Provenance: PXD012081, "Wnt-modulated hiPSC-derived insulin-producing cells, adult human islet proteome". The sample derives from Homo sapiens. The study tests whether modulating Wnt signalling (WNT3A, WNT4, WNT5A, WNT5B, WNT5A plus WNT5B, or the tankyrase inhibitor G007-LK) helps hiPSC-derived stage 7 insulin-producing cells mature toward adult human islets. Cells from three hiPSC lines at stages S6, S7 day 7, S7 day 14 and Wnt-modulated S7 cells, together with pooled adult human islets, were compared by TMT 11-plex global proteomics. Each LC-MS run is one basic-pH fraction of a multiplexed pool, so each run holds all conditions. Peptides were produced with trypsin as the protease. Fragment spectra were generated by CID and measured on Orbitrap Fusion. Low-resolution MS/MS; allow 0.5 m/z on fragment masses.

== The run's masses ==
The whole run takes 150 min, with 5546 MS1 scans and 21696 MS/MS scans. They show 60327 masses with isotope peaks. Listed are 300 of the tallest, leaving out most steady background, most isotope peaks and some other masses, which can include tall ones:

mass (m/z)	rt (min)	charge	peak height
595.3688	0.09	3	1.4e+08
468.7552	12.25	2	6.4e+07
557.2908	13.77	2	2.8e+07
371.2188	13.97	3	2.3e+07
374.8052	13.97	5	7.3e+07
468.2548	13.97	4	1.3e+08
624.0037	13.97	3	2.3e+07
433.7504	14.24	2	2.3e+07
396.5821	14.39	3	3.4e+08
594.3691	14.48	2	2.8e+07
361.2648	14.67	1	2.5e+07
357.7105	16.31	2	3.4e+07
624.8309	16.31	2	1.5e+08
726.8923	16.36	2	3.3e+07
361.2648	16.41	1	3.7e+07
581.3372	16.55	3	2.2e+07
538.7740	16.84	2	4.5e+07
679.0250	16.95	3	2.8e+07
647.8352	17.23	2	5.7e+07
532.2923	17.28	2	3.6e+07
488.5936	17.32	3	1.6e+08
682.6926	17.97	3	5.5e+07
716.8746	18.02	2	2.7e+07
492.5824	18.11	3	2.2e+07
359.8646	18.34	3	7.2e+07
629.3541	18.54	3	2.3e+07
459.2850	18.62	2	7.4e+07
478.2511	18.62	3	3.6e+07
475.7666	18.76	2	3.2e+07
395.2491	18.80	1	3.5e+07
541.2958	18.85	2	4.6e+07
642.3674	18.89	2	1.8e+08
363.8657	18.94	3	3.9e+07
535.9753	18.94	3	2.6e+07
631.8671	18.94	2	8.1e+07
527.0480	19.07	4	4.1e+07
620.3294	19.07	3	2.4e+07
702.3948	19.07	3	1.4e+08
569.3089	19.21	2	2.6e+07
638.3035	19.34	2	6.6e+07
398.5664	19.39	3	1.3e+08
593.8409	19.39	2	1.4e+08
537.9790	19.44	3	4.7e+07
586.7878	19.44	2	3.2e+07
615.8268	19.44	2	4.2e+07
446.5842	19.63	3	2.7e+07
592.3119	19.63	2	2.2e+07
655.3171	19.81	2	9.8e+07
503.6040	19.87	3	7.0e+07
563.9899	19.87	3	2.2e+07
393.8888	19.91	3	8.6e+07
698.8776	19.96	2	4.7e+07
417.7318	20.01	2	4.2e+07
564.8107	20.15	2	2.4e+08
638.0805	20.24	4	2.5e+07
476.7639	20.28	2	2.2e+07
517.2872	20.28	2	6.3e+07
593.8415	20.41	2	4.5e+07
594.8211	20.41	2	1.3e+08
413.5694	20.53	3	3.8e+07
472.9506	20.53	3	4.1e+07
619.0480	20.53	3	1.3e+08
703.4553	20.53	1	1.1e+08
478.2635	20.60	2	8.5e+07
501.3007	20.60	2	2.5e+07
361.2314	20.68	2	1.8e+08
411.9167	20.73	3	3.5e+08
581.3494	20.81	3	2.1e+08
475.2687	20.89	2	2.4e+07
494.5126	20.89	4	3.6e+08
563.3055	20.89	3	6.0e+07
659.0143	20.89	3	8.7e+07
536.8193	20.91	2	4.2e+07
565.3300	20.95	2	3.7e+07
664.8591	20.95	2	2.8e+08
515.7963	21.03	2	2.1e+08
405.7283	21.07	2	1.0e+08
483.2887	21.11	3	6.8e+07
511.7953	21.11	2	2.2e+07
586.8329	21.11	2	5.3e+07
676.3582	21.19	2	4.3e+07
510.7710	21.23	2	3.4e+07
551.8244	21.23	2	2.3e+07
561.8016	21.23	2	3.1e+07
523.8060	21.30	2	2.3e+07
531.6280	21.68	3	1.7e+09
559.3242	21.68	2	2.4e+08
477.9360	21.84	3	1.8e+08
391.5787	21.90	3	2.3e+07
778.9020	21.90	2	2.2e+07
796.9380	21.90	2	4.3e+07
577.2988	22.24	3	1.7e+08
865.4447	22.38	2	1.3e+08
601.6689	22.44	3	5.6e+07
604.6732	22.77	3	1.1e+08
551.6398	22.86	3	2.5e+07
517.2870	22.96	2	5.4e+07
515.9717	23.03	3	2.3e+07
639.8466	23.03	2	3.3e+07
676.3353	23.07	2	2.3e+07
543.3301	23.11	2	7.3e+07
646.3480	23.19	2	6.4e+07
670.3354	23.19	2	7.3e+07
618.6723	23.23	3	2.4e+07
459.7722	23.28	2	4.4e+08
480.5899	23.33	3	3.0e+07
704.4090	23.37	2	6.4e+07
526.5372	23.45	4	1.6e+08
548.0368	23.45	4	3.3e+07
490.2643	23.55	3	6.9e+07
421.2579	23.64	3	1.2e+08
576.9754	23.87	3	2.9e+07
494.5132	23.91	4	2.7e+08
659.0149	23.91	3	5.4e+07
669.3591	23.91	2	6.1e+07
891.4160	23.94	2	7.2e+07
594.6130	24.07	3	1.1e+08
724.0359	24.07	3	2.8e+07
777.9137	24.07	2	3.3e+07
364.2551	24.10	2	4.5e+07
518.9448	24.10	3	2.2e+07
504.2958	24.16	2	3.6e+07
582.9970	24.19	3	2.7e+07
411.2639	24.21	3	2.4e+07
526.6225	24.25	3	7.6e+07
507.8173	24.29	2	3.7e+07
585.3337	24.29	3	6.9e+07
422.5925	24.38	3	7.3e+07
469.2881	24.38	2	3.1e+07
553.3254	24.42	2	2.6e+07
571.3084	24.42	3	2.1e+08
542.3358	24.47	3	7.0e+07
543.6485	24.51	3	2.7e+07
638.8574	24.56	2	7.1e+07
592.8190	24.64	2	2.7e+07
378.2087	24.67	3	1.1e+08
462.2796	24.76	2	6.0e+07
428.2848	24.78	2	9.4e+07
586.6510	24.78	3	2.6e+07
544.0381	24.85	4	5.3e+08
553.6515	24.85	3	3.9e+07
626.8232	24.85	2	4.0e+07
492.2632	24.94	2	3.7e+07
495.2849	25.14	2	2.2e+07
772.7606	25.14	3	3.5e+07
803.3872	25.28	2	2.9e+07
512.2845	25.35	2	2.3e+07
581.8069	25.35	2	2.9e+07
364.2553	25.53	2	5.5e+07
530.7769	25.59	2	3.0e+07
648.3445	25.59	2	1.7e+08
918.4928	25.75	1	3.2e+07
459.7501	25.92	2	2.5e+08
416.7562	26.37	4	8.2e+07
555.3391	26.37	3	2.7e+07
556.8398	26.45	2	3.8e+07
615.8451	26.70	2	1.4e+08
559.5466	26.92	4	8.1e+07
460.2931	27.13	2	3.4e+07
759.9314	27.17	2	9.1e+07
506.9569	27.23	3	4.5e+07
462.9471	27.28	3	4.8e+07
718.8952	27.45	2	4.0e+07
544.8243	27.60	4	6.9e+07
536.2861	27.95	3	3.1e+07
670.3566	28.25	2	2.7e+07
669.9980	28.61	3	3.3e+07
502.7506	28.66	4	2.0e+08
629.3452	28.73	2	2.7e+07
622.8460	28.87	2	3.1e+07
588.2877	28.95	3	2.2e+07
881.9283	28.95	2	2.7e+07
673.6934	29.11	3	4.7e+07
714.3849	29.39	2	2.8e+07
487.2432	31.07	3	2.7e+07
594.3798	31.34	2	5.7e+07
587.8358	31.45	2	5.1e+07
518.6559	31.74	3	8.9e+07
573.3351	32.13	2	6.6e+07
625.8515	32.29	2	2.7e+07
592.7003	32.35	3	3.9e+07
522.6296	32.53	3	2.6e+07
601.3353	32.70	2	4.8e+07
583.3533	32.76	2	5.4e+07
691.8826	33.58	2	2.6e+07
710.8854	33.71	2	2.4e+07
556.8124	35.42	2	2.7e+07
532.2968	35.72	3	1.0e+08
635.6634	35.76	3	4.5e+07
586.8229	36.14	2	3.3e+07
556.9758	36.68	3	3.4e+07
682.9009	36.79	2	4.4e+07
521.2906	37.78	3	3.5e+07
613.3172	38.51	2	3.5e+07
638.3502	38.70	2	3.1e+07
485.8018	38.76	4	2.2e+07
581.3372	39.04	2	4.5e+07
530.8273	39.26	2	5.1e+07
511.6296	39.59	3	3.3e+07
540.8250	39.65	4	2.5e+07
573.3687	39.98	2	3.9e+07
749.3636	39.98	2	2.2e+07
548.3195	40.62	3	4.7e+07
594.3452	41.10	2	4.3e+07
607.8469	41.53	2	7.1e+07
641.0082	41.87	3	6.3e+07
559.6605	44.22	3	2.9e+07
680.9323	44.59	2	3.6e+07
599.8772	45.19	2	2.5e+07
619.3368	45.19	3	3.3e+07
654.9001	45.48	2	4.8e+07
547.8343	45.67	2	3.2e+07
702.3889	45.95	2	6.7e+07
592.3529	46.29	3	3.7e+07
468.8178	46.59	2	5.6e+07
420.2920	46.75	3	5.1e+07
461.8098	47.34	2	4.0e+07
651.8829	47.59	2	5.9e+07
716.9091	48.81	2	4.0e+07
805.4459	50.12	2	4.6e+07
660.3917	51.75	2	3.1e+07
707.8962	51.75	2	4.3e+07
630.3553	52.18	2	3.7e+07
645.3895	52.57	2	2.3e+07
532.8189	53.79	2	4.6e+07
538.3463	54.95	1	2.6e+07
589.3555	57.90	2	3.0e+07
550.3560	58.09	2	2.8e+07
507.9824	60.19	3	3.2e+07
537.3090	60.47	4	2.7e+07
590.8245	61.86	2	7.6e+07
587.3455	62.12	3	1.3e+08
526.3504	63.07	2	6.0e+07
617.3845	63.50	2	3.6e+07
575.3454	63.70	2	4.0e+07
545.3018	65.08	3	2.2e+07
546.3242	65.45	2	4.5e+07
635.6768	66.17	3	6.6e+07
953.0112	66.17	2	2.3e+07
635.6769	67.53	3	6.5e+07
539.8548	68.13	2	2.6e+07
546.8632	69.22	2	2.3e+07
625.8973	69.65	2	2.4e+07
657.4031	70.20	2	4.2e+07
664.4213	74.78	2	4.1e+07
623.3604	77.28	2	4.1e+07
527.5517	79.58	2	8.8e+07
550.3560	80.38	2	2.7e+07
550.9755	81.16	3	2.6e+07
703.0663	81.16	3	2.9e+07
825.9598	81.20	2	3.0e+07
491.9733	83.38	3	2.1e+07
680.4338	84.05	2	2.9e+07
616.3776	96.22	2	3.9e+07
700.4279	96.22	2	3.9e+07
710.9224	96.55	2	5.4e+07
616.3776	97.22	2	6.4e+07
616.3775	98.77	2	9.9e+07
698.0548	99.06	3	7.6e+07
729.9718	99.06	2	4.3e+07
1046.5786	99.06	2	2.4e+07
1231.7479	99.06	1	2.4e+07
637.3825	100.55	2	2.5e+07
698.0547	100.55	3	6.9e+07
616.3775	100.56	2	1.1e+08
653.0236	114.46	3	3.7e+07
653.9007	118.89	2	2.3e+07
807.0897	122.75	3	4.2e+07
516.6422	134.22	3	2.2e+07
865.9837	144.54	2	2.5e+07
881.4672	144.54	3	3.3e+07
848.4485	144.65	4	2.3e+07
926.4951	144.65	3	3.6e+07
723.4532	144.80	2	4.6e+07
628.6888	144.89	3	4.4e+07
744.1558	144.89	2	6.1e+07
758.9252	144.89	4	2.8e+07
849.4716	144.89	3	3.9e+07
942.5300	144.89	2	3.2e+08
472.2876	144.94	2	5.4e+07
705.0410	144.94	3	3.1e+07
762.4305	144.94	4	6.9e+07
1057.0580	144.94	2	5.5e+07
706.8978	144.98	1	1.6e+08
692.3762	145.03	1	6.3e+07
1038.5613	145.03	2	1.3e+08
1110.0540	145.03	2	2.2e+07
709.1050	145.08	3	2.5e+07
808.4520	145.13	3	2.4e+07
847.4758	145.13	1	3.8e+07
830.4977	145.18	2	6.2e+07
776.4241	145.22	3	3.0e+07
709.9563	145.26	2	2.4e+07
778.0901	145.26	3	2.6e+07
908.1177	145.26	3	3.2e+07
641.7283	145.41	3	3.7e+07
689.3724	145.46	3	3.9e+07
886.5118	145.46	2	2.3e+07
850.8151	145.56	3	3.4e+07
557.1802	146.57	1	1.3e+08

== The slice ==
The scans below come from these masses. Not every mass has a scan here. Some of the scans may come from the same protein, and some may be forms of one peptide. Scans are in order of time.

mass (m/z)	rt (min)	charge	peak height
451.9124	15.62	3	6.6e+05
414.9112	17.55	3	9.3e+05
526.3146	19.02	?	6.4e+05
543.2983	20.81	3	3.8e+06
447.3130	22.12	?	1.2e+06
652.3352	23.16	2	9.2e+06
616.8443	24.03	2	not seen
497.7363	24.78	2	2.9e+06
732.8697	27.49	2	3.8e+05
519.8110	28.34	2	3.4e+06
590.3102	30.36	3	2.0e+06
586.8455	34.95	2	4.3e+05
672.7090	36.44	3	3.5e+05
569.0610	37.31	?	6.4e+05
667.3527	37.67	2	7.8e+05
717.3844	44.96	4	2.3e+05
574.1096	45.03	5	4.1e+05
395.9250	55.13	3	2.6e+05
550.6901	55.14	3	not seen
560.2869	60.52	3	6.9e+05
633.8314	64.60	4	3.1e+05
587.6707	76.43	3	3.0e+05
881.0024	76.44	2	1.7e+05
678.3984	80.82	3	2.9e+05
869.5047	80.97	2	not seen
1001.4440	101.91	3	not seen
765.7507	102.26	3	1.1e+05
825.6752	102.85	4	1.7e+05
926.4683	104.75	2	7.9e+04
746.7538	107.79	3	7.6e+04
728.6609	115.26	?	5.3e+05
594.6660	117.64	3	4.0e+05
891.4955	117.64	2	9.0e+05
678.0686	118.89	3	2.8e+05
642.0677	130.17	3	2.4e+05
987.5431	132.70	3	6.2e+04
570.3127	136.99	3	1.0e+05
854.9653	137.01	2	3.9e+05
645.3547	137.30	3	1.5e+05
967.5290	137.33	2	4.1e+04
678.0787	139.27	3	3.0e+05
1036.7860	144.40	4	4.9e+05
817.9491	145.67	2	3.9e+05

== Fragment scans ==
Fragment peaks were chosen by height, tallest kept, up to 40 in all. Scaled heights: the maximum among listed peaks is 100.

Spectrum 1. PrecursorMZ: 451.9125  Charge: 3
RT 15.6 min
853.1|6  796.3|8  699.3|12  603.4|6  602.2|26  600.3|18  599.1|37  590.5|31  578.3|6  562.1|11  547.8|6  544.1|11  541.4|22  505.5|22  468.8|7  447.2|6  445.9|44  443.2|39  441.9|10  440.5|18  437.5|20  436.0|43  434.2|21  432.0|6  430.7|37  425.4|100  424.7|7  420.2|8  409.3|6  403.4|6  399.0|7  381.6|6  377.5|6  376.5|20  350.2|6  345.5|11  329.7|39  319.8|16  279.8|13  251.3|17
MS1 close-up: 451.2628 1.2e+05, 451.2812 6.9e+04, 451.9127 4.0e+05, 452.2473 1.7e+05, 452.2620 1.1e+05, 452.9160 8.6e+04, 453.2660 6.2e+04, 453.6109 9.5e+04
Potential peptides:
#1 [TMT6plex]-N[Deamidated]RGPPPSWGR (prob. 98%)
Peak assignments: 602.2 (y5), 699.3 (y6), 350.2 (y6^2), 796.3 (y7), 399.0 (y7^2), 505.5 (y9^2), 251.3 (b2^2), 279.8 (b3^2), 376.5 (b5^2), 425.4 (b6^2), 468.8 (b7^2), 562.1 (b8^2), 590.5 (b9^2), 445.9 (prec-H2O^3), 603.4 (y5 iso1)

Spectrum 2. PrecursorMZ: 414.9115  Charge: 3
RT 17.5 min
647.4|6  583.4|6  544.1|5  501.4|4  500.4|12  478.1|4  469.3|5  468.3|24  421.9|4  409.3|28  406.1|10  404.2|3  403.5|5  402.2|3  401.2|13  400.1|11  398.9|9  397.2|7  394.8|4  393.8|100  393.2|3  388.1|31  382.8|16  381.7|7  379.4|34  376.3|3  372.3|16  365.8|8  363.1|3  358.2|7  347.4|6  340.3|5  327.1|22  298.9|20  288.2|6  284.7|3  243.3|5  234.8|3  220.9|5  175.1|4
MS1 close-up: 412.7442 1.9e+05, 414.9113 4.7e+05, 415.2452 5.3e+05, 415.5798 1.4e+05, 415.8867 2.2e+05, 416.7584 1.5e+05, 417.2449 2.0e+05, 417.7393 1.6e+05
Potential peptides:
#1 [TMT6plex]-THQM[Oxidation]VLLR (prob. 99%)
Peak assignments: 175.1 (y1), 288.2 (y2), 401.2 (y3), 500.4 (y4), 647.4 (y5), 388.1 (y6^2), 468.3 (b2), 298.9 (b3^2), 372.3 (b4^2), 421.9 (b5^2), 409.3 (prec-H2O^3), 402.2 (y3 iso1), 501.4 (y4 iso1)

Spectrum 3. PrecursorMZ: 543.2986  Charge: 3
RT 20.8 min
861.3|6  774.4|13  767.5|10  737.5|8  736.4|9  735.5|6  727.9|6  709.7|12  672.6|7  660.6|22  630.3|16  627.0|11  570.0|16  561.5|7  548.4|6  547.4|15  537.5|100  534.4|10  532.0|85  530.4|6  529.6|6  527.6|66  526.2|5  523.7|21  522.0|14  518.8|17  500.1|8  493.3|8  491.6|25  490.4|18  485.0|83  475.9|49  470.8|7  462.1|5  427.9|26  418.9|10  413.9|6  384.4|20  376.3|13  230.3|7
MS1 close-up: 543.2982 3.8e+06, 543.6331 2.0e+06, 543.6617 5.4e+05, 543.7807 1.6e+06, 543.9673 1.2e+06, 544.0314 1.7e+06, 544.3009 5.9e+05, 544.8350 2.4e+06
Potential peptides:
#1 [TMT6plex]-DGIDHSNIGNK[TMT6plex] (prob. 99%)
Peak assignments: 376.3 (y1), 490.4 (y2), 547.4 (y3), 660.6 (y4), 774.4 (y5), 500.1 (y7^2), 630.3 (b4), 767.5 (b5), 384.4 (b5^2), 427.9 (b6^2), 485.0 (b7^2), 570.0 (b9^2), 627.0 (b10^2), 418.9 (b6-H2O^2), 475.9 (b7-H2O^2), 537.5 (prec-H2O^3)

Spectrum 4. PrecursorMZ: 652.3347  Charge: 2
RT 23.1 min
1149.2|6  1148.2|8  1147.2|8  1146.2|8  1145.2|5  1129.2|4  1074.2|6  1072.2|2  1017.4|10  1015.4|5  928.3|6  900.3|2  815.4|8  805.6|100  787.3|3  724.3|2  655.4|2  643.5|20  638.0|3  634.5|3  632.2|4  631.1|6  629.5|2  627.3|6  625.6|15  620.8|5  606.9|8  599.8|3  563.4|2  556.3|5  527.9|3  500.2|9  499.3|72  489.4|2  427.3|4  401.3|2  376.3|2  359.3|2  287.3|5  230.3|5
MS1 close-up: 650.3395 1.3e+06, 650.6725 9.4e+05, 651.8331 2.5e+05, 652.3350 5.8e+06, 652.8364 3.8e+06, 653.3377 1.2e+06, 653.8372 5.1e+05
Potential peptides:
#1 [TMT6plex]-GPDGVC[Carbamidomethyl]LSGGR (prob. 99%)
Peak assignments: 376.3 (y4), 489.4 (y5), 805.6 (y8), 1017.4 (y10), 287.3 (b1), 499.3 (b3), 556.3 (b4), 655.4 (b5), 815.4 (b6), 928.3 (b7), 1015.4 (b8), 359.3 (y4-NH3), 627.3 (a5), 643.5 (prec-H2O^2), 500.2 (b3 iso1)

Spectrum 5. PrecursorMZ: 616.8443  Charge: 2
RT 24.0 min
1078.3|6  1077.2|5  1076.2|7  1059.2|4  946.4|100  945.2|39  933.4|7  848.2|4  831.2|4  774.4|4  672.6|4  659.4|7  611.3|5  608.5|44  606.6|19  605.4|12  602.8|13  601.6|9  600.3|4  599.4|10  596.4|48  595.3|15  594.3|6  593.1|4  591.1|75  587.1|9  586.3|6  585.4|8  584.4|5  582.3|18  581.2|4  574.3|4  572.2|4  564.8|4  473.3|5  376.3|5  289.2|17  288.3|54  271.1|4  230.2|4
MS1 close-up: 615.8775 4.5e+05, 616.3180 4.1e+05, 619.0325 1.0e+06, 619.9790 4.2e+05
Potential peptides:
#1 [TMT6plex]-ASASLNGDLR (prob. 90%)
Peak assignments: 288.3 (y2), 574.3 (y5), 774.4 (y7), 659.4 (b5), 945.2 (b8), 271.1 (y2-NH3)

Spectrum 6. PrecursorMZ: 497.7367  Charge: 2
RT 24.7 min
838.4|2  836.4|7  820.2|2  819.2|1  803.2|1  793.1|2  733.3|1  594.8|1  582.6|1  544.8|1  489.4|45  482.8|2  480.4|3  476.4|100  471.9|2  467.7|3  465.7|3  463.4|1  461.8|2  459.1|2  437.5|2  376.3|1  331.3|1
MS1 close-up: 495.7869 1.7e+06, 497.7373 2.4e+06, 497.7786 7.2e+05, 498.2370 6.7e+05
Potential peptides:
#1 [Acetyl]-M[Oxidation]ADFLPSR (prob. 98%)
Peak assignments: 820.2 (b7)

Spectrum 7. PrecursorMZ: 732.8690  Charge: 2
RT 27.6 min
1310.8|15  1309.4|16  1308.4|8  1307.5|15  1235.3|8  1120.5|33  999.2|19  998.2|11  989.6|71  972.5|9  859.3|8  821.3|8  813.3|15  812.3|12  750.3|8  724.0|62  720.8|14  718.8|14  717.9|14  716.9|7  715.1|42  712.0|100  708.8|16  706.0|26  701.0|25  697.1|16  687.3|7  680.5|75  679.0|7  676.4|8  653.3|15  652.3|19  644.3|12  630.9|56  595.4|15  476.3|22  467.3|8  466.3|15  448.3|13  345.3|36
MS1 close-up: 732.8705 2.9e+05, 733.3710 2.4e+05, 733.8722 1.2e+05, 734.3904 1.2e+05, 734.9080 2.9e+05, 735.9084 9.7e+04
Potential peptides:
#1 [TMT6plex]-DMPAAGSLGSSSR (prob. 99%)
Peak assignments: 750.3 (y8), 821.3 (y9), 989.6 (y11), 1120.5 (y12), 345.3 (b1), 476.3 (b2), 644.3 (b4), 859.3 (b7), 972.5 (b8), 676.4 (y7-NH3), 448.3 (a2), 687.3 (a5), 724.0 (prec-H2O^2)

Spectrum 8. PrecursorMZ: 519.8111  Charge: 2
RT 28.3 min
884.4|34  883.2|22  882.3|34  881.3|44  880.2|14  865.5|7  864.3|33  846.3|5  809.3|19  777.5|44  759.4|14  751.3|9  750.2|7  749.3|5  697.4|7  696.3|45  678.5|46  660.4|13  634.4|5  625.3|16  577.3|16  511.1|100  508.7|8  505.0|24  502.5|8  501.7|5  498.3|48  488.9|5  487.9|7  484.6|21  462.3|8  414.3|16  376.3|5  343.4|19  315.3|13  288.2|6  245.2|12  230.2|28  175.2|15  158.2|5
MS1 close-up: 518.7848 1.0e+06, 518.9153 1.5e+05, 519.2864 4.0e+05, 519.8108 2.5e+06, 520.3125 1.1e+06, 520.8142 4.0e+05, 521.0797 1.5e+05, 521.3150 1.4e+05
Potential peptides:
#1 [TMT6plex]-LAYTVSR (prob. 99%)
Peak assignments: 175.2 (y1), 462.3 (y4), 625.3 (y5), 696.3 (y6), 343.4 (b1), 414.3 (b2), 577.3 (b3), 678.5 (b4), 777.5 (b5), 864.3 (b6), 158.2 (y1-NH3), 245.2 (y2-NH3), 660.4 (b4-H2O), 759.4 (b5-H2O), 315.3 (a1), 511.1 (prec-H2O^2), 697.4 (y6 iso1), 865.5 (b6 iso1)

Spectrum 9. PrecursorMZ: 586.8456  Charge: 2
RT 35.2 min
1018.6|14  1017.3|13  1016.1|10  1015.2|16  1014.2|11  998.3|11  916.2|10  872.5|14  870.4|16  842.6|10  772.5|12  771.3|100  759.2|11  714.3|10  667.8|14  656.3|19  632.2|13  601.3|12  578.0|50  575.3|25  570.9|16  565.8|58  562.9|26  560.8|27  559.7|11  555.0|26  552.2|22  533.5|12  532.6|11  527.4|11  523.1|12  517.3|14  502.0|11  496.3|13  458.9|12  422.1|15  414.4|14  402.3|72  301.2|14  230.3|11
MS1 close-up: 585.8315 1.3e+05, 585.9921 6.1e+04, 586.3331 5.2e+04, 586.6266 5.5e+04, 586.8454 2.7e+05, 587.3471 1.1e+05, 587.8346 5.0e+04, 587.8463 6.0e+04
Potential peptides:
#1 [TMT6plex]-AIIEDVQR (prob. 99%)
Peak assignments: 402.3 (y3), 517.3 (y4), 759.2 (y6), 872.5 (y7), 301.2 (b1), 414.4 (b2), 527.4 (b3), 656.3 (b4), 771.3 (b5), 870.4 (b6), 578.0 (prec-H2O^2), 772.5 (b5 iso1)

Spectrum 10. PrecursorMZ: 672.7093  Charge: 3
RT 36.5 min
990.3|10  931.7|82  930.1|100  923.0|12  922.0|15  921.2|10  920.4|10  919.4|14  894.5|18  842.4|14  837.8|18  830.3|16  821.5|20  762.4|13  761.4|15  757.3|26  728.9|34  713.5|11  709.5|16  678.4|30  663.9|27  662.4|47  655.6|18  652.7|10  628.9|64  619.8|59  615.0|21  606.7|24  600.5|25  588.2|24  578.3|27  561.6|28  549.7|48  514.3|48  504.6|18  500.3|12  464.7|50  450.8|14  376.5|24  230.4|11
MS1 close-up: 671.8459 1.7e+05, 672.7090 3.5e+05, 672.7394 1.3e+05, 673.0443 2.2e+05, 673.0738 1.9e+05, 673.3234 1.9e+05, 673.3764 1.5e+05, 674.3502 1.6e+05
Potential peptides:
#1 [TMT6plex]-LQELEQQREEQK[TMT6plex] (prob. 99%)
Peak assignments: 376.5 (y1), 504.6 (y2), 588.2 (y7^2), 652.7 (y8^2), 837.8 (y11^2), 600.5 (b3), 713.5 (b4), 549.7 (b7^2), 757.3 (b10^2)

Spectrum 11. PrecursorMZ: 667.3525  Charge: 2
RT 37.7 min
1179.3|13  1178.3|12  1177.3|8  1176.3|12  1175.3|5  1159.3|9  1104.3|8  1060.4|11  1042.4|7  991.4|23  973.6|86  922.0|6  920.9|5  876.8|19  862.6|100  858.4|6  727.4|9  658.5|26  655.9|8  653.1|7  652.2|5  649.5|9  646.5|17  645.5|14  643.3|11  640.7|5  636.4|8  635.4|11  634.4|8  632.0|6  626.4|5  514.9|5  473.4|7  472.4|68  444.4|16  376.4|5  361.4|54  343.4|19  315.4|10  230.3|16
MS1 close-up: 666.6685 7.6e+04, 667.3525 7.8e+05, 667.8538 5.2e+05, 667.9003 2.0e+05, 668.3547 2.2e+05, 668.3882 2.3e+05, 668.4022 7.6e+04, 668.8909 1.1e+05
Potential peptides:
#1 [TMT6plex]-LEPGTMDSVR (prob. 99%)
Peak assignments: 361.4 (y3), 862.6 (y8), 991.4 (y9), 343.4 (b1), 472.4 (b2), 626.4 (b4), 727.4 (b5), 858.4 (b6), 973.6 (b7), 1060.4 (b8), 1042.4 (b8-H2O), 315.4 (a1), 444.4 (a2), 658.5 (prec-H2O^2), 473.4 (b2 iso1)

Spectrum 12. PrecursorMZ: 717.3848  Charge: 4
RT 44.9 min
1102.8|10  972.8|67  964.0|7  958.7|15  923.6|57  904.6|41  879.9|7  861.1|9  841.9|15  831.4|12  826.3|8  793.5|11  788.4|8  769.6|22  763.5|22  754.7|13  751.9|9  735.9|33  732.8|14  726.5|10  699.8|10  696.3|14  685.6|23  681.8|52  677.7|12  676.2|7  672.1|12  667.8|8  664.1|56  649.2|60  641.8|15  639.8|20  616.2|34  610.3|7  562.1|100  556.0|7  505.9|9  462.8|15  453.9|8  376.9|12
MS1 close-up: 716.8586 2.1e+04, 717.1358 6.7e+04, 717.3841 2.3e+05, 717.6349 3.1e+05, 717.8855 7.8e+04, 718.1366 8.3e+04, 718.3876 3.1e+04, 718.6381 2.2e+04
Potential peptides:
#1 [TMT6plex]-EALEHK[TMT6plex]DREDYVPYTGEK[TMT6plex] (prob. 98%)
Peak assignments: 562.1 (y3), 826.3 (y5), 923.6 (y6), 793.5 (y11^2), 672.1 (b4), 972.8 (b12^2), 1102.8 (b14^2), 641.8 (y9-H2O^2 or b7^2), 841.9 (y12-H2O^2 or b10^2)

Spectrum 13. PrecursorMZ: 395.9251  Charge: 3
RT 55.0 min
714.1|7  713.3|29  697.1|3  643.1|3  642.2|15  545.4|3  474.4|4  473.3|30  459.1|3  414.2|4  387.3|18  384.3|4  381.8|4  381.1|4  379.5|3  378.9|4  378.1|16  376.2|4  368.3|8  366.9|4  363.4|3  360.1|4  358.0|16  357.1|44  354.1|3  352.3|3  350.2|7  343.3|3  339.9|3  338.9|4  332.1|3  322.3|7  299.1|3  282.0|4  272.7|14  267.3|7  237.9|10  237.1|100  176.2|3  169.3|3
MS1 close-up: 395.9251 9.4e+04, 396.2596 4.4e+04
Potential peptides:
#1 [TMT6plex]-IEGLAPK[TMT6plex] (prob. 75%)
Peak assignments: 376.2 (y1), 473.3 (y2), 237.1 (y2^2), 272.7 (y3^2), 642.2 (b4), 713.3 (b5), 357.1 (b5^2), 474.4 (y2 iso1), 643.1 (b4 iso1), 714.1 (b5 iso1)

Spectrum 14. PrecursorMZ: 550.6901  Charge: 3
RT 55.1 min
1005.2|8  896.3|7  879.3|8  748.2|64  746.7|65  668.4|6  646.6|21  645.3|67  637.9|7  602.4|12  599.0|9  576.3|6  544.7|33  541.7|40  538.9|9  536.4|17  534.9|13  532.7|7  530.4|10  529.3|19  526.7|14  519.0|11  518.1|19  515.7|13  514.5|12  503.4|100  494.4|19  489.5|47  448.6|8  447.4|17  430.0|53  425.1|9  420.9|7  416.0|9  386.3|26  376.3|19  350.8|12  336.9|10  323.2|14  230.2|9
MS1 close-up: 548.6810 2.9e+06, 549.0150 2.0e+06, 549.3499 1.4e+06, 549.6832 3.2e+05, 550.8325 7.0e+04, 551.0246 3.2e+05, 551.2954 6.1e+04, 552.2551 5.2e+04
Potential peptides:
#1 [TMT6plex]-K[TMT6plex]IASFPTAK[TMT6plex] (prob. 99%)
Peak assignments: 376.3 (y1), 447.4 (y2), 645.3 (y4), 323.2 (y4^2), 532.7 (y8^2), 350.8 (b2^2), 386.3 (b3^2), 430.0 (b4^2), 503.4 (b5^2), 602.4 (b7^2), 637.9 (b8^2), 420.9 (b4-H2O^2), 494.4 (b5-H2O^2), 544.7 (prec-H2O^3)

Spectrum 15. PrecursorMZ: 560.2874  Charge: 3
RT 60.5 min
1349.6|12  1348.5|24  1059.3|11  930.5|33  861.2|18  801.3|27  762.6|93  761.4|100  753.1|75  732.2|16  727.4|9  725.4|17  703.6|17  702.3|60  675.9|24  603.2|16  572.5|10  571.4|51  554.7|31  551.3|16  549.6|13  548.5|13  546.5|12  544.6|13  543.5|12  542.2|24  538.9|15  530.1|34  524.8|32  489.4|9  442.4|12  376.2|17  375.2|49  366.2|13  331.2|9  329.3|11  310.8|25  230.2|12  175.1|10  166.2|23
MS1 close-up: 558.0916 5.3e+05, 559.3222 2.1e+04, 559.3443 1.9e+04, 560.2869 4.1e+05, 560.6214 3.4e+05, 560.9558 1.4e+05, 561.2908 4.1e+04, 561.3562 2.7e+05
Potential peptides:
#1 [TMT6plex]-VLEMVEEC[Carbamidomethyl]ERR (prob. 99%)
Peak assignments: 175.1 (y1), 331.2 (y2), 166.2 (y2^2), 310.8 (y4^2), 375.2 (y5^2), 489.4 (y7^2), 675.9 (y10^2), 329.3 (b1), 442.4 (b2), 571.4 (b3), 702.3 (b4), 801.3 (b5), 930.5 (b6), 1059.3 (b7), 530.1 (b7^2), 1348.5 (b9), 753.1 (b10^2), 603.2 (y4-NH3), 732.2 (y5-NH3), 366.2 (y5-H2O^2), 572.5 (b3 iso1), 1349.6 (b9 iso1)

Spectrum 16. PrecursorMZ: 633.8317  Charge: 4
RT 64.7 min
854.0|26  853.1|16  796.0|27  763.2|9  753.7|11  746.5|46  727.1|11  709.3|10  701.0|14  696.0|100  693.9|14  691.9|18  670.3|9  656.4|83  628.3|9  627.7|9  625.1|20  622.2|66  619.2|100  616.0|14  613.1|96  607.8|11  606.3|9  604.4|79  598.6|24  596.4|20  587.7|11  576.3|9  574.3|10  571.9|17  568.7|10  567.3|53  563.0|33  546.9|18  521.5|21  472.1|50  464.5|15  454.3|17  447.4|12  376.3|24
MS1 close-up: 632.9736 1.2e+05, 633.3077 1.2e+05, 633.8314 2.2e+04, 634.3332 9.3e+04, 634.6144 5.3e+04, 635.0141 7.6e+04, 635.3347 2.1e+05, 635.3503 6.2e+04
Potential peptides:
#1 [TMT6plex]-SHLPYDVTPEQALSHPEVQR (prob. 90%)
Peak assignments: 628.3 (y5), 696.0 (y12^2), 464.5 (y12^3), 746.5 (y13^2), 796.0 (y14^2), 656.4 (y17^3), 454.3 (b2), 567.3 (b3), 472.1 (b6^2), 521.5 (b7^2), 571.9 (b8^2)

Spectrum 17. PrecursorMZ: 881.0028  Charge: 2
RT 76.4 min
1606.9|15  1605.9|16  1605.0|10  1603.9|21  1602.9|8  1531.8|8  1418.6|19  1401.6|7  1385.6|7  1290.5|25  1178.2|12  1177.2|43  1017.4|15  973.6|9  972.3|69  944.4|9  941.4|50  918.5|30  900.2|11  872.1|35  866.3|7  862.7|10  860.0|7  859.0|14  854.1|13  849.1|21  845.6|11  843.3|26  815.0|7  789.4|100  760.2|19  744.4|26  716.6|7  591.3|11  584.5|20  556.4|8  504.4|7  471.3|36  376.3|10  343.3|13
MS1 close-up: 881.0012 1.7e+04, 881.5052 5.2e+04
Potential peptides:
#1 [TMT6plex]-LQIC[Carbamidomethyl]VEPTSQK[TMT6plex] (prob. 99%)
Peak assignments: 376.3 (y1), 504.4 (y2), 591.3 (y3), 789.4 (y5), 918.5 (y6), 1017.4 (y7), 1177.2 (y8), 1290.5 (y9), 1418.6 (y10), 343.3 (b1), 471.3 (b2), 584.5 (b3), 744.4 (b4), 843.3 (b5), 972.3 (b6), 1385.6 (b10), 1401.6 (y10-NH3), 556.4 (a3), 944.4 (a6), 872.1 (prec-H2O^2), 1178.2 (y8 iso1)

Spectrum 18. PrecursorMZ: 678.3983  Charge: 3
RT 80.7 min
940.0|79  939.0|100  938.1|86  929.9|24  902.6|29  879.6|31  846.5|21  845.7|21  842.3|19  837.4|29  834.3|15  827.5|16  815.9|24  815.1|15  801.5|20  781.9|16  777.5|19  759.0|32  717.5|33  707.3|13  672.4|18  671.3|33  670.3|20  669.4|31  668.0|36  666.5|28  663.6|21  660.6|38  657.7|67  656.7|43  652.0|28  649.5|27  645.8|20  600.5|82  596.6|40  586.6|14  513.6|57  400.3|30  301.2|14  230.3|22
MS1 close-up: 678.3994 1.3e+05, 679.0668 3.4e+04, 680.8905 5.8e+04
Potential peptides:
#1 [TMT6plex]-LQELEK[TMT6plex]YPGIQTR (prob. 99%)
Peak assignments: 671.3 (y6), 834.3 (y7), 596.6 (y8^2), 660.6 (y9^2), 717.5 (y10^2), 781.9 (y11^2), 846.5 (y12^2), 842.3 (b5), 759.0 (b9^2), 815.9 (b10^2), 879.6 (b11^2), 929.9 (b12^2), 652.0 (y9-H2O^2), 600.5 (b6^2 or b3), 672.4 (y6 iso1)

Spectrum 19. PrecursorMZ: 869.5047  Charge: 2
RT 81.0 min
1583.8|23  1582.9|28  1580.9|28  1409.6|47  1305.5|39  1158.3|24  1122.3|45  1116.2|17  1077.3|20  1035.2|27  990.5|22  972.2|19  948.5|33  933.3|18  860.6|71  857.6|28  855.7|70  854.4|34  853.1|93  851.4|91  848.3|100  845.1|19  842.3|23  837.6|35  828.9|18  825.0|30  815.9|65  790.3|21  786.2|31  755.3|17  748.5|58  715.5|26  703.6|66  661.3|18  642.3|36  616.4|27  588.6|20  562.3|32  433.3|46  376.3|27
Potential peptides:
#1 [TMT6plex]-VSSLSSSLSVEGK[TMT6plex] (prob. 99%)
Peak assignments: 376.3 (y1), 433.3 (y2), 562.3 (y3), 661.3 (y4), 748.5 (y5), 948.5 (y7), 1122.3 (y9), 1409.6 (y12), 616.4 (b4), 703.6 (b5), 790.3 (b6), 990.5 (b8), 1305.5 (b11), 588.6 (a4), 860.6 (prec-H2O^2)

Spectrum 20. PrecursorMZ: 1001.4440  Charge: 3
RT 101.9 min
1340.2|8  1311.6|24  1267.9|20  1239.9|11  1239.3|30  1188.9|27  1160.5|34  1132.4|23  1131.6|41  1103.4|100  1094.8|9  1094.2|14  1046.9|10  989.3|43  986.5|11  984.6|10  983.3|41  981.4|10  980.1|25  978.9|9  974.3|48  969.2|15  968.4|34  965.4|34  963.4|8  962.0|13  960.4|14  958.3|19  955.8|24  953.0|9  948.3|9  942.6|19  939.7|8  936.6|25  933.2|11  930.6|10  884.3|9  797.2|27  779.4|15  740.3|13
Potential peptides:
#1 [TMT6plex]-EAESC[Carbamidomethyl]DC[Carbamidomethyl]LQGFQLTHSLGGGTGSGM[Oxidation]GT (prob. 90%)
Peak assignments: 740.3 (y9), 797.2 (y10), 884.3 (b13^2), 1046.9 (b16^2), 1103.4 (b17^2), 1132.4 (b18^2), 1160.5 (b19^2), 1188.9 (b20^2), 1239.9 (b21^2), 1267.9 (b22^2), 1311.6 (b23^2), 1340.2 (b24^2), 779.4 (y10-H2O)

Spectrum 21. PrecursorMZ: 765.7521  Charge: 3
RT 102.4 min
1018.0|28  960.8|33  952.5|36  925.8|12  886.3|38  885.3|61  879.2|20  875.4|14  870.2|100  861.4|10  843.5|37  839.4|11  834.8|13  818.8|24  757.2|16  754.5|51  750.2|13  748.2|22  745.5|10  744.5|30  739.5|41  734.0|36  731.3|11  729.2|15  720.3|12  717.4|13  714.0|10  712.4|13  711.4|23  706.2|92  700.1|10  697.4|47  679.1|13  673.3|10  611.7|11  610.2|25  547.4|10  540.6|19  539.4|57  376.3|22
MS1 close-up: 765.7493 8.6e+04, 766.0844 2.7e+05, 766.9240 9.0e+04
Potential peptides:
#1 [TMT6plex]-VLGANSNPPEFTQTAYK[TMT6plex] (prob. 90%)
Peak assignments: 376.3 (y1), 539.4 (y2), 610.2 (y3), 711.4 (y4), 839.4 (y5), 706.2 (y10^2), 885.3 (b7), 729.2 (b12^2), 843.5 (b14^2), 879.2 (b15^2), 960.8 (b16^2), 870.2 (b15-H2O^2), 712.4 (y4 iso1), 886.3 (b7 iso1)

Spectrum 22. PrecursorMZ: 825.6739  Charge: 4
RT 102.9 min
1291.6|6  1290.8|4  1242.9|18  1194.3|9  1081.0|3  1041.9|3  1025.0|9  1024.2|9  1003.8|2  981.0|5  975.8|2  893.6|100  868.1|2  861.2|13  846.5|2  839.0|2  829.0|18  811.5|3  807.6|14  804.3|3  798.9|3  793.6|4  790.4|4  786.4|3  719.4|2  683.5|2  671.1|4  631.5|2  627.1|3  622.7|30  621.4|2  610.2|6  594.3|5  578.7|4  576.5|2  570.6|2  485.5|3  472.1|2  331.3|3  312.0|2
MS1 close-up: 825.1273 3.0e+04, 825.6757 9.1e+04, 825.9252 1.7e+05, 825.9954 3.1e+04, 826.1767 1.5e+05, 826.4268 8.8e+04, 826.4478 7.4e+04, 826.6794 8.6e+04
Potential peptides:
#1 [TMT6plex]-TPGHPPPPEIPSELGAC[Carbamidomethyl]DFEK[TMT6plex]PESPR (prob. 99%)
Peak assignments: 811.5 (y12^2), 868.1 (y13^2), 1024.2 (y16^2), 1081.0 (y17^2), 1194.3 (y19^2), 1242.9 (y20^2), 829.0 (y20^3), 861.2 (y21^3), 893.6 (y22^3), 331.3 (b1), 485.5 (b3), 312.0 (b4^2), 719.4 (b5), 627.1 (b10^2), 594.3 (a4)

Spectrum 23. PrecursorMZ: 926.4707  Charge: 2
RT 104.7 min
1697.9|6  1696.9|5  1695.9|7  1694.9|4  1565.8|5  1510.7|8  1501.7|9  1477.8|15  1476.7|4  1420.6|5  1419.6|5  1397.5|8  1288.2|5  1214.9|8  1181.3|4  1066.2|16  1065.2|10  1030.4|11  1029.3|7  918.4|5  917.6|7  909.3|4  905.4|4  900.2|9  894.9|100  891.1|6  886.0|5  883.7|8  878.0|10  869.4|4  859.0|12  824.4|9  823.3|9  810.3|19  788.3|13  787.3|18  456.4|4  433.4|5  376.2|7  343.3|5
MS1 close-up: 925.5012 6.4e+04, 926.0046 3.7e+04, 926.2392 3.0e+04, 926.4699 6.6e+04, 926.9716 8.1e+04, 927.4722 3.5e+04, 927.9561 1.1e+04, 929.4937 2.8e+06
Potential peptides:
#1 [TMT6plex]-LLSEDIEGFQDSNR (prob. 90%)
Peak assignments: 376.2 (y3), 823.3 (y7), 1065.2 (y9), 343.3 (b1), 456.4 (b2), 787.3 (b5), 900.2 (b6), 1029.3 (b7), 1476.7 (b11)

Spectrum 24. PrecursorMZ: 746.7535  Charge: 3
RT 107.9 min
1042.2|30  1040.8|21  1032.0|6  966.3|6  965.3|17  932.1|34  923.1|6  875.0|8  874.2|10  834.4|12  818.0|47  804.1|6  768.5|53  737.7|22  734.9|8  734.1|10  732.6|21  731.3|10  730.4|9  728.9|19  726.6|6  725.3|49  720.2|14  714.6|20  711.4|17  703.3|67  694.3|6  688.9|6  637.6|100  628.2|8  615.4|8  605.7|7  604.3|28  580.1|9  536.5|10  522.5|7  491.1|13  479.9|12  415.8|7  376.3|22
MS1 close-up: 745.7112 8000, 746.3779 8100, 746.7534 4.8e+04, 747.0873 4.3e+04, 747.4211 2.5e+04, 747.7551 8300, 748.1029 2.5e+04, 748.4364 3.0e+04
Potential peptides:
#1 [TMT6plex]-NK[TMT6plex]EQLSDMMVLDK[TMT6plex] (prob. 99%)
Peak assignments: 376.3 (y1), 491.1 (y2), 604.3 (y3), 703.3 (y4), 834.4 (y5), 965.3 (y6), 415.8 (b3^2), 479.9 (b4^2), 536.5 (b5^2), 580.1 (b6^2), 637.6 (b7^2), 768.5 (b9^2), 818.0 (b10^2), 874.2 (b11^2), 932.1 (b12^2), 628.2 (b7-H2O^2), 966.3 (y6 iso1)

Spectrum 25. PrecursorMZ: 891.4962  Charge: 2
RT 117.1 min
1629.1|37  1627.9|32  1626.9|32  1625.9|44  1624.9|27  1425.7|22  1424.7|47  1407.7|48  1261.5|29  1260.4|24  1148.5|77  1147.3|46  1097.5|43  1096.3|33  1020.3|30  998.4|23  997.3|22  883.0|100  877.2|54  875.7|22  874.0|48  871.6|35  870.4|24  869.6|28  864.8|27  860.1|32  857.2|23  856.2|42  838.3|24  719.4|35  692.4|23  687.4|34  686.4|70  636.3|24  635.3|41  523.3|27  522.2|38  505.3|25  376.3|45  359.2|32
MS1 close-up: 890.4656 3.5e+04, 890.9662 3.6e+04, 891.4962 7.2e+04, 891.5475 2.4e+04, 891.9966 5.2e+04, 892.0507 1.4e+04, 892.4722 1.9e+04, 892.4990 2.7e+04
Potential peptides:
#1 [TMT6plex]-EYLGANWTLEK[TMT6plex] (prob. 99%)
Peak assignments: 376.3 (y1), 505.3 (y2), 719.4 (y4), 359.2 (b1), 522.2 (b2), 635.3 (b3), 692.4 (b4)

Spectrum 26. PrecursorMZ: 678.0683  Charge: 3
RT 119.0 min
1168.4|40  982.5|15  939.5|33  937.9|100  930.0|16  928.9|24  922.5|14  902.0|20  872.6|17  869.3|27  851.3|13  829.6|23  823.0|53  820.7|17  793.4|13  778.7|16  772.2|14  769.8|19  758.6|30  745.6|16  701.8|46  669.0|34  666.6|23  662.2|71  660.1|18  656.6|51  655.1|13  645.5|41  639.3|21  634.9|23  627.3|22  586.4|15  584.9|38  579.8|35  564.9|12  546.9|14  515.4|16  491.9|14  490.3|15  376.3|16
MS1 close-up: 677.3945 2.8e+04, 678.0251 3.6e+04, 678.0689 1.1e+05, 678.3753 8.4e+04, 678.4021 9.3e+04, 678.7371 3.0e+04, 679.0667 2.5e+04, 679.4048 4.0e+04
Potential peptides:
#1 [TMT6plex]-SIIK[TMT6plex]EEMLLEVNR (prob. 99%)
Peak assignments: 745.6 (y10^2), 579.8 (b6^2), 645.5 (b7^2), 701.8 (b8^2), 758.6 (b9^2), 823.0 (b10^2), 515.4 (a3 or b5^2), 872.6 (b11^2 or a4)

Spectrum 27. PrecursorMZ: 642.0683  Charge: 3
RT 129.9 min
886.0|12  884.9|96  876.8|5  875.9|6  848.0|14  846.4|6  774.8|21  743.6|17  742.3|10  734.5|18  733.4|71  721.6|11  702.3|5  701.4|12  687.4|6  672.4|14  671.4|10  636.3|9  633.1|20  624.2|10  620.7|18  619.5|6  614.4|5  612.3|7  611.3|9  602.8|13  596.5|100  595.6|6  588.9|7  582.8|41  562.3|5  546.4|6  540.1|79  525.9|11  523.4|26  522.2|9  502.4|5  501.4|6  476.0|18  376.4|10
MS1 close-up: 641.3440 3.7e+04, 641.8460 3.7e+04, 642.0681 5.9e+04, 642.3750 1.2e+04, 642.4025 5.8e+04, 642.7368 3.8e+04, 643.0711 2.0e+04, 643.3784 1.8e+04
Potential peptides:
#1 [TMT6plex]-FSK[TMT6plex]EQLPIFK[TMT6plex] (prob. 99%)
Peak assignments: 376.4 (y1), 523.4 (y2), 733.4 (y4), 846.4 (y5), 476.0 (b4^2), 540.1 (b5^2), 596.5 (b6^2), 701.4 (b8^2), 619.5 (y3-NH3), 774.8 (y9^2 or b9^2), 734.5 (y4 iso1)

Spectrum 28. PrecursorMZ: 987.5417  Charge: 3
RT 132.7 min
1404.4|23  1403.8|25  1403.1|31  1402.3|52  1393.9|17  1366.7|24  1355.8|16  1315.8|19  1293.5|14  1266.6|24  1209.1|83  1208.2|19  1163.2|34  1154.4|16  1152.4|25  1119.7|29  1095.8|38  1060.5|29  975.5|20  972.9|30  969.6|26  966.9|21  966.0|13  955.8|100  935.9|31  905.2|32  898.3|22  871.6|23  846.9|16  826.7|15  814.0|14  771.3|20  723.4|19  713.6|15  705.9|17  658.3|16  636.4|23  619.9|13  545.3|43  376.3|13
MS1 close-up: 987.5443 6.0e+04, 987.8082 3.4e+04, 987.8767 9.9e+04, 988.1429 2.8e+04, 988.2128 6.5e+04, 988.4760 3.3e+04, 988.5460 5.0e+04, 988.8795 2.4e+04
Potential peptides:
#1 [TMT6plex]-TVDLLAGLGAERPETANTAQSPYK[TMT6plex] (prob. 99%)
Peak assignments: 376.3 (y1), 636.4 (y3), 723.4 (y4), 846.9 (y13^2), 975.5 (y16^2), 1060.5 (y18^2), 1095.8 (y19^2), 1152.4 (y20^2), 1209.1 (y21^2), 1266.6 (y22^2), 1315.8 (y23^2), 545.3 (b3), 658.3 (b4), 771.3 (b5), 713.6 (b12^2), 826.7 (b14^2), 969.6 (b17^2), 1119.7 (b20^2), 1163.2 (b21^2), 1293.5 (b23^2), 966.0 (y16-H2O^2), 871.6 (a7 or y23-H2O^3)

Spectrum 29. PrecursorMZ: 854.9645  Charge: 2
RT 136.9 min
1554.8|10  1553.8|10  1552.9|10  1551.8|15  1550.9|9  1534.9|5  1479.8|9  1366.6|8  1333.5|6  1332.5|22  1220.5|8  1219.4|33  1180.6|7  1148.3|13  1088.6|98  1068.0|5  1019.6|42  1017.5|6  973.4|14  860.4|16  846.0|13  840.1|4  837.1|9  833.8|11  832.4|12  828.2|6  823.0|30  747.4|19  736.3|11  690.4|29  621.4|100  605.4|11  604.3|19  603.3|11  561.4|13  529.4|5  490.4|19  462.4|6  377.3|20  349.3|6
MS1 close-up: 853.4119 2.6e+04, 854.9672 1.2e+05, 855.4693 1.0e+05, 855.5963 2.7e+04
Potential peptides:
#1 [TMT6plex]-FIAEGIIDQGGGFR (prob. 99%)
Peak assignments: 621.4 (y6), 736.3 (y7), 1019.6 (y10), 1148.3 (y11), 1219.4 (y12), 1332.5 (y13), 377.3 (b1), 490.4 (b2), 561.4 (b3), 690.4 (b4), 747.4 (b5), 860.4 (b6), 973.4 (b7), 1088.6 (b8), 1534.9 (b13), 603.3 (y6-H2O), 604.3 (y6-NH3), 349.3 (a1), 462.4 (a2), 832.4 (a6 or y8-NH3), 846.0 (prec-H2O^2), 1220.5 (y12 iso1), 1333.5 (y13 iso1)

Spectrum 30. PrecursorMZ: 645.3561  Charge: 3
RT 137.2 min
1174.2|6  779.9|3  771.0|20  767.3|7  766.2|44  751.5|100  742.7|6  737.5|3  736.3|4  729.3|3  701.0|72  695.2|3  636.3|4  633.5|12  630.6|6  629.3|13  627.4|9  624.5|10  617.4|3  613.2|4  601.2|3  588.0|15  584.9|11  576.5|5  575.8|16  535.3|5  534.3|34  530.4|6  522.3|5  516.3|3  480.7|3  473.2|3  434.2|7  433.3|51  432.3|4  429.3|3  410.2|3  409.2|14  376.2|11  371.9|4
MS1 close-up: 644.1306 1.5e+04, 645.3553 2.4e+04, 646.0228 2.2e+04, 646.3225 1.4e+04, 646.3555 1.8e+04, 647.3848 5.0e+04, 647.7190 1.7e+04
Potential peptides:
#1 [TMT6plex]-SC[Carbamidomethyl]SMAPPVDLLTGK[TMT6plex] (prob. 99%)
Peak assignments: 376.2 (y1), 433.3 (y2), 534.3 (y3), 584.9 (y9^2), 695.2 (b4), 766.2 (b5), 480.7 (b7^2), 530.4 (b8^2), 588.0 (b9^2), 701.0 (b11^2), 751.5 (b12^2), 779.9 (b13^2), 516.3 (y3-H2O), 629.3 (y4-H2O), 575.8 (y9-H2O^2), 771.0 (b13-H2O^2), 434.2 (y2 iso1), 535.3 (y3 iso1), 767.3 (b5 iso1)

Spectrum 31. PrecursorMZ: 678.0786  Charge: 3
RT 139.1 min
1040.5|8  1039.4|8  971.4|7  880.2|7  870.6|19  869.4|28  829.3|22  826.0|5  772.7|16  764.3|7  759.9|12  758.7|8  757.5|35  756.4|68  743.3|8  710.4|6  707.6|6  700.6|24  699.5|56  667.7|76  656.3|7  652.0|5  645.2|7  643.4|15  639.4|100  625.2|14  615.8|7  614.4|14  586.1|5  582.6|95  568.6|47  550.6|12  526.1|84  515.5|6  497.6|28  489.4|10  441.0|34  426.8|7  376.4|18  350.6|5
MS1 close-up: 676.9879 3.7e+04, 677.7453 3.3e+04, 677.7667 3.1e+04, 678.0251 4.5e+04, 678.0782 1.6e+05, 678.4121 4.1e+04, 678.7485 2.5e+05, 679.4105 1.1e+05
Potential peptides:
#1 [TMT6plex]-TGPEEHLGILGPLIK[TMT6plex] (prob. 99%)
Peak assignments: 376.4 (y1), 489.4 (y2), 699.5 (y4), 756.4 (y5), 869.4 (y6), 614.4 (b4), 743.3 (b5), 441.0 (b6^2), 497.6 (b7^2), 526.1 (b8^2), 582.6 (b9^2), 667.7 (b11^2), 772.7 (b13^2), 829.3 (b14^2), 700.6 (y4 iso1), 757.5 (y5 iso1)

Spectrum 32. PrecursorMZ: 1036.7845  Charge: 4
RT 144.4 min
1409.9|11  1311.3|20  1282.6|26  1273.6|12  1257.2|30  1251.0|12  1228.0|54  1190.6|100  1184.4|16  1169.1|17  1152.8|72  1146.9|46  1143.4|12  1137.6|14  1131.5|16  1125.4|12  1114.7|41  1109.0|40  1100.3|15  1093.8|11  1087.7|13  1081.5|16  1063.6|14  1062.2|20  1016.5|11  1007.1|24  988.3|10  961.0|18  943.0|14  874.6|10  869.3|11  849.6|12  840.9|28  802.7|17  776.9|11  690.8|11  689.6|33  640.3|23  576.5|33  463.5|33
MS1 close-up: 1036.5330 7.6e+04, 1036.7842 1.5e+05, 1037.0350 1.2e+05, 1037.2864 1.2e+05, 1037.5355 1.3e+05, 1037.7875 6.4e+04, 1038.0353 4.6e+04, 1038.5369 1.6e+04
Potential peptides:
#1 [TMT6plex]-K[TMT6plex]EAESC[Carbamidomethyl]DC[Carbamidomethyl]LQ[Deamidated]GFQLTHSLGGGTGSGM[Oxidation]GTLLISK[TMT6plex] (prob. 35%)
#2 [TMT6plex]-K[TMT6plex]EAESC[Carbamidomethyl]DC[Carbamidomethyl]LQ[Deamidated]GFQLTHSLGGGTGSGM[Oxidation]GTLLLSK[TMT6plex] (prob. 20%)
Leucine and isoleucine cannot be told apart here.
Peak assignments for the leading candidate: 463.5 (y2), 576.5 (y3), 689.6 (y4), 802.7 (y5), 943.0 (b12^2), 1007.1 (b13^2), 1063.6 (b14^2), 1282.6 (b18^2), 1311.3 (b19^2), 874.6 (b19^3), 1081.5 (b27^3), 1152.8 (b29^3), 1190.6 (b30^3), 1228.0 (b31^3), 1257.2 (b32^3), 640.3 (y18^3 or b7^2), 1409.9 (y12 or b22-H2O^2)

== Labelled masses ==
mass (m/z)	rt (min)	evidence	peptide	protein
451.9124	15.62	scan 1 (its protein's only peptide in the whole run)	[TMT6plex]-N[Deamidated]RGPPPSWGR	SRSF3 (rests on one peptide)
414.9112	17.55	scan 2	[TMT6plex]-THQM[Oxidation]VLLR	NUP107
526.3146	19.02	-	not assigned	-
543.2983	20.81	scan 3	[TMT6plex]-DGIDHSNIGNK[TMT6plex]	RBM5
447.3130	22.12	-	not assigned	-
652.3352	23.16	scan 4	[TMT6plex]-GPDGVC[Carbamidomethyl]LSGGR	PBXIP1
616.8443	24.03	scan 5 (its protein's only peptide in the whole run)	[TMT6plex]-ASASLNGDLR	USP34 (rests on one peptide)
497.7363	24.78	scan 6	[Acetyl]-M[Oxidation]ADFLPSR	GNA13
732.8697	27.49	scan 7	[TMT6plex]-DMPAAGSLGSSSR	FAT1
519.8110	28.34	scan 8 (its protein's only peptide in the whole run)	[TMT6plex]-LAYTVSR	NNAT (rests on one peptide)
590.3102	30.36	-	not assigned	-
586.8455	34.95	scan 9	[TMT6plex]-AIIEDVQR	ASAP1
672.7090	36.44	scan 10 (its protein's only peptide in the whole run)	[TMT6plex]-LQELEQQREEQK[TMT6plex]	AKAP17A (rests on one peptide)
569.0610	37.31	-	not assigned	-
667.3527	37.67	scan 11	[TMT6plex]-LEPGTMDSVR	TUBB (or a close relative)
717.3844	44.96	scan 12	[TMT6plex]-EALEHK[TMT6plex]DREDYVPYTGEK[TMT6plex]	TMOD3
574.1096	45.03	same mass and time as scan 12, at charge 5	[TMT6plex]-EALEHK[TMT6plex]DREDYVPYTGEK[TMT6plex]	TMOD3
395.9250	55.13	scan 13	[TMT6plex]-IEGLAPK[TMT6plex] (uncertain)	-
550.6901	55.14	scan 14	[TMT6plex]-K[TMT6plex]IASFPTAK[TMT6plex]	GRSF1
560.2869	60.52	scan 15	[TMT6plex]-VLEMVEEC[Carbamidomethyl]ERR	TFIP11
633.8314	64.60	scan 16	[TMT6plex]-SHLPYDVTPEQALSHPEVQR	IQGAP3
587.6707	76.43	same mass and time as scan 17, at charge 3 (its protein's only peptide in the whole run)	[TMT6plex]-LQIC[Carbamidomethyl]VEPTSQK[TMT6plex]	MALT1 (rests on one peptide)
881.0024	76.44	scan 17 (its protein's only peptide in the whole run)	[TMT6plex]-LQIC[Carbamidomethyl]VEPTSQK[TMT6plex]	MALT1 (rests on one peptide)
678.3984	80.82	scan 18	[TMT6plex]-LQELEK[TMT6plex]YPGIQTR	BDH2
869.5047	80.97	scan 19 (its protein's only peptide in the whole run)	[TMT6plex]-VSSLSSSLSVEGK[TMT6plex]	AHDC1 (rests on one peptide)
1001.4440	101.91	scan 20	[TMT6plex]-EAESC[Carbamidomethyl]DC[Carbamidomethyl]LQGFQLTHSLGGGTGSGM[Oxidation]GT	TUBB (or a close relative)
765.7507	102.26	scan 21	[TMT6plex]-VLGANSNPPEFTQTAYK[TMT6plex]	FAT1
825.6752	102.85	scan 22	[TMT6plex]-TPGHPPPPEIPSELGAC[Carbamidomethyl]DFEK[TMT6plex]PESPR	GBF1
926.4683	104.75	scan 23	[TMT6plex]-LLSEDIEGFQDSNR	HEPH
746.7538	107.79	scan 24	[TMT6plex]-NK[TMT6plex]EQLSDMMVLDK[TMT6plex]	IQGAP3
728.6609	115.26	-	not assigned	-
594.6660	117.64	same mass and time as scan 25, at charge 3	[TMT6plex]-EYLGANWTLEK[TMT6plex]	NUP107
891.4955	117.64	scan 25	[TMT6plex]-EYLGANWTLEK[TMT6plex]	NUP107
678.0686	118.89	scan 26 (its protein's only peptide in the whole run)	[TMT6plex]-SIIK[TMT6plex]EEMLLEVNR	CHKA (rests on one peptide)
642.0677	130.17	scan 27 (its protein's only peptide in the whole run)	[TMT6plex]-FSK[TMT6plex]EQLPIFK[TMT6plex]	TFAM (rests on one peptide)
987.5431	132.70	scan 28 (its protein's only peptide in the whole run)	[TMT6plex]-TVDLLAGLGAERPETANTAQSPYK[TMT6plex]	TRAPPC10 (rests on one peptide)
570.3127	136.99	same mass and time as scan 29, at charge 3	[TMT6plex]-FIAEGIIDQGGGFR	HECTD3
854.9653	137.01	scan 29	[TMT6plex]-FIAEGIIDQGGGFR	HECTD3
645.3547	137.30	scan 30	[TMT6plex]-SC[Carbamidomethyl]SMAPPVDLLTGK[TMT6plex]	HEPH
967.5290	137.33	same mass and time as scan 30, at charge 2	[TMT6plex]-SC[Carbamidomethyl]SMAPPVDLLTGK[TMT6plex]	HEPH
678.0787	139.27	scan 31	[TMT6plex]-TGPEEHLGILGPLIK[TMT6plex]	HEPH
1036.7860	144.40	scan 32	[TMT6plex]-K[TMT6plex]EAESC[Carbamidomethyl]DC[Carbamidomethyl]LQ[Deamidated]GFQLTHSLGGGTGSGM[Oxidation]GTLLISK[TMT6plex] (only a guess)	TUBB (or a close relative), if the peptide is right
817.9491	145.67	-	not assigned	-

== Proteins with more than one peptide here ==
- Scans 2 and 25: 2 peptides of Nuclear pore complex protein Nup107 (NUP107, P57740). These scans cover residues 481-491 and 843-850 of its 925 residues.
- Scans 7 and 21: 2 peptides of Protocadherin Fat 1 (FAT1, Q14517). These scans cover residues 453-469 and 4467-4479 of its 4588 residues.
- Scans 11 and 20: 2 peptides of Tubulin beta chain (TUBB, P07437). These scans cover residues 68-77 and 123-149 of its 444 residues. Each could also come from a close relative. Scan 32 may belong here too.
- Scans 16 and 24: 2 peptides of Ras GTPase-activating-like protein IQGAP3 (IQGAP3, Q86VI3). These scans cover residues 926-938 and 1094-1113 of its 1631 residues.
- Scans 23, 30 and 31: 3 peptides of Hephaestin (HEPH, Q9BQS7). These scans cover residues 365-378, 606-619 and 801-815 of its 1158 residues.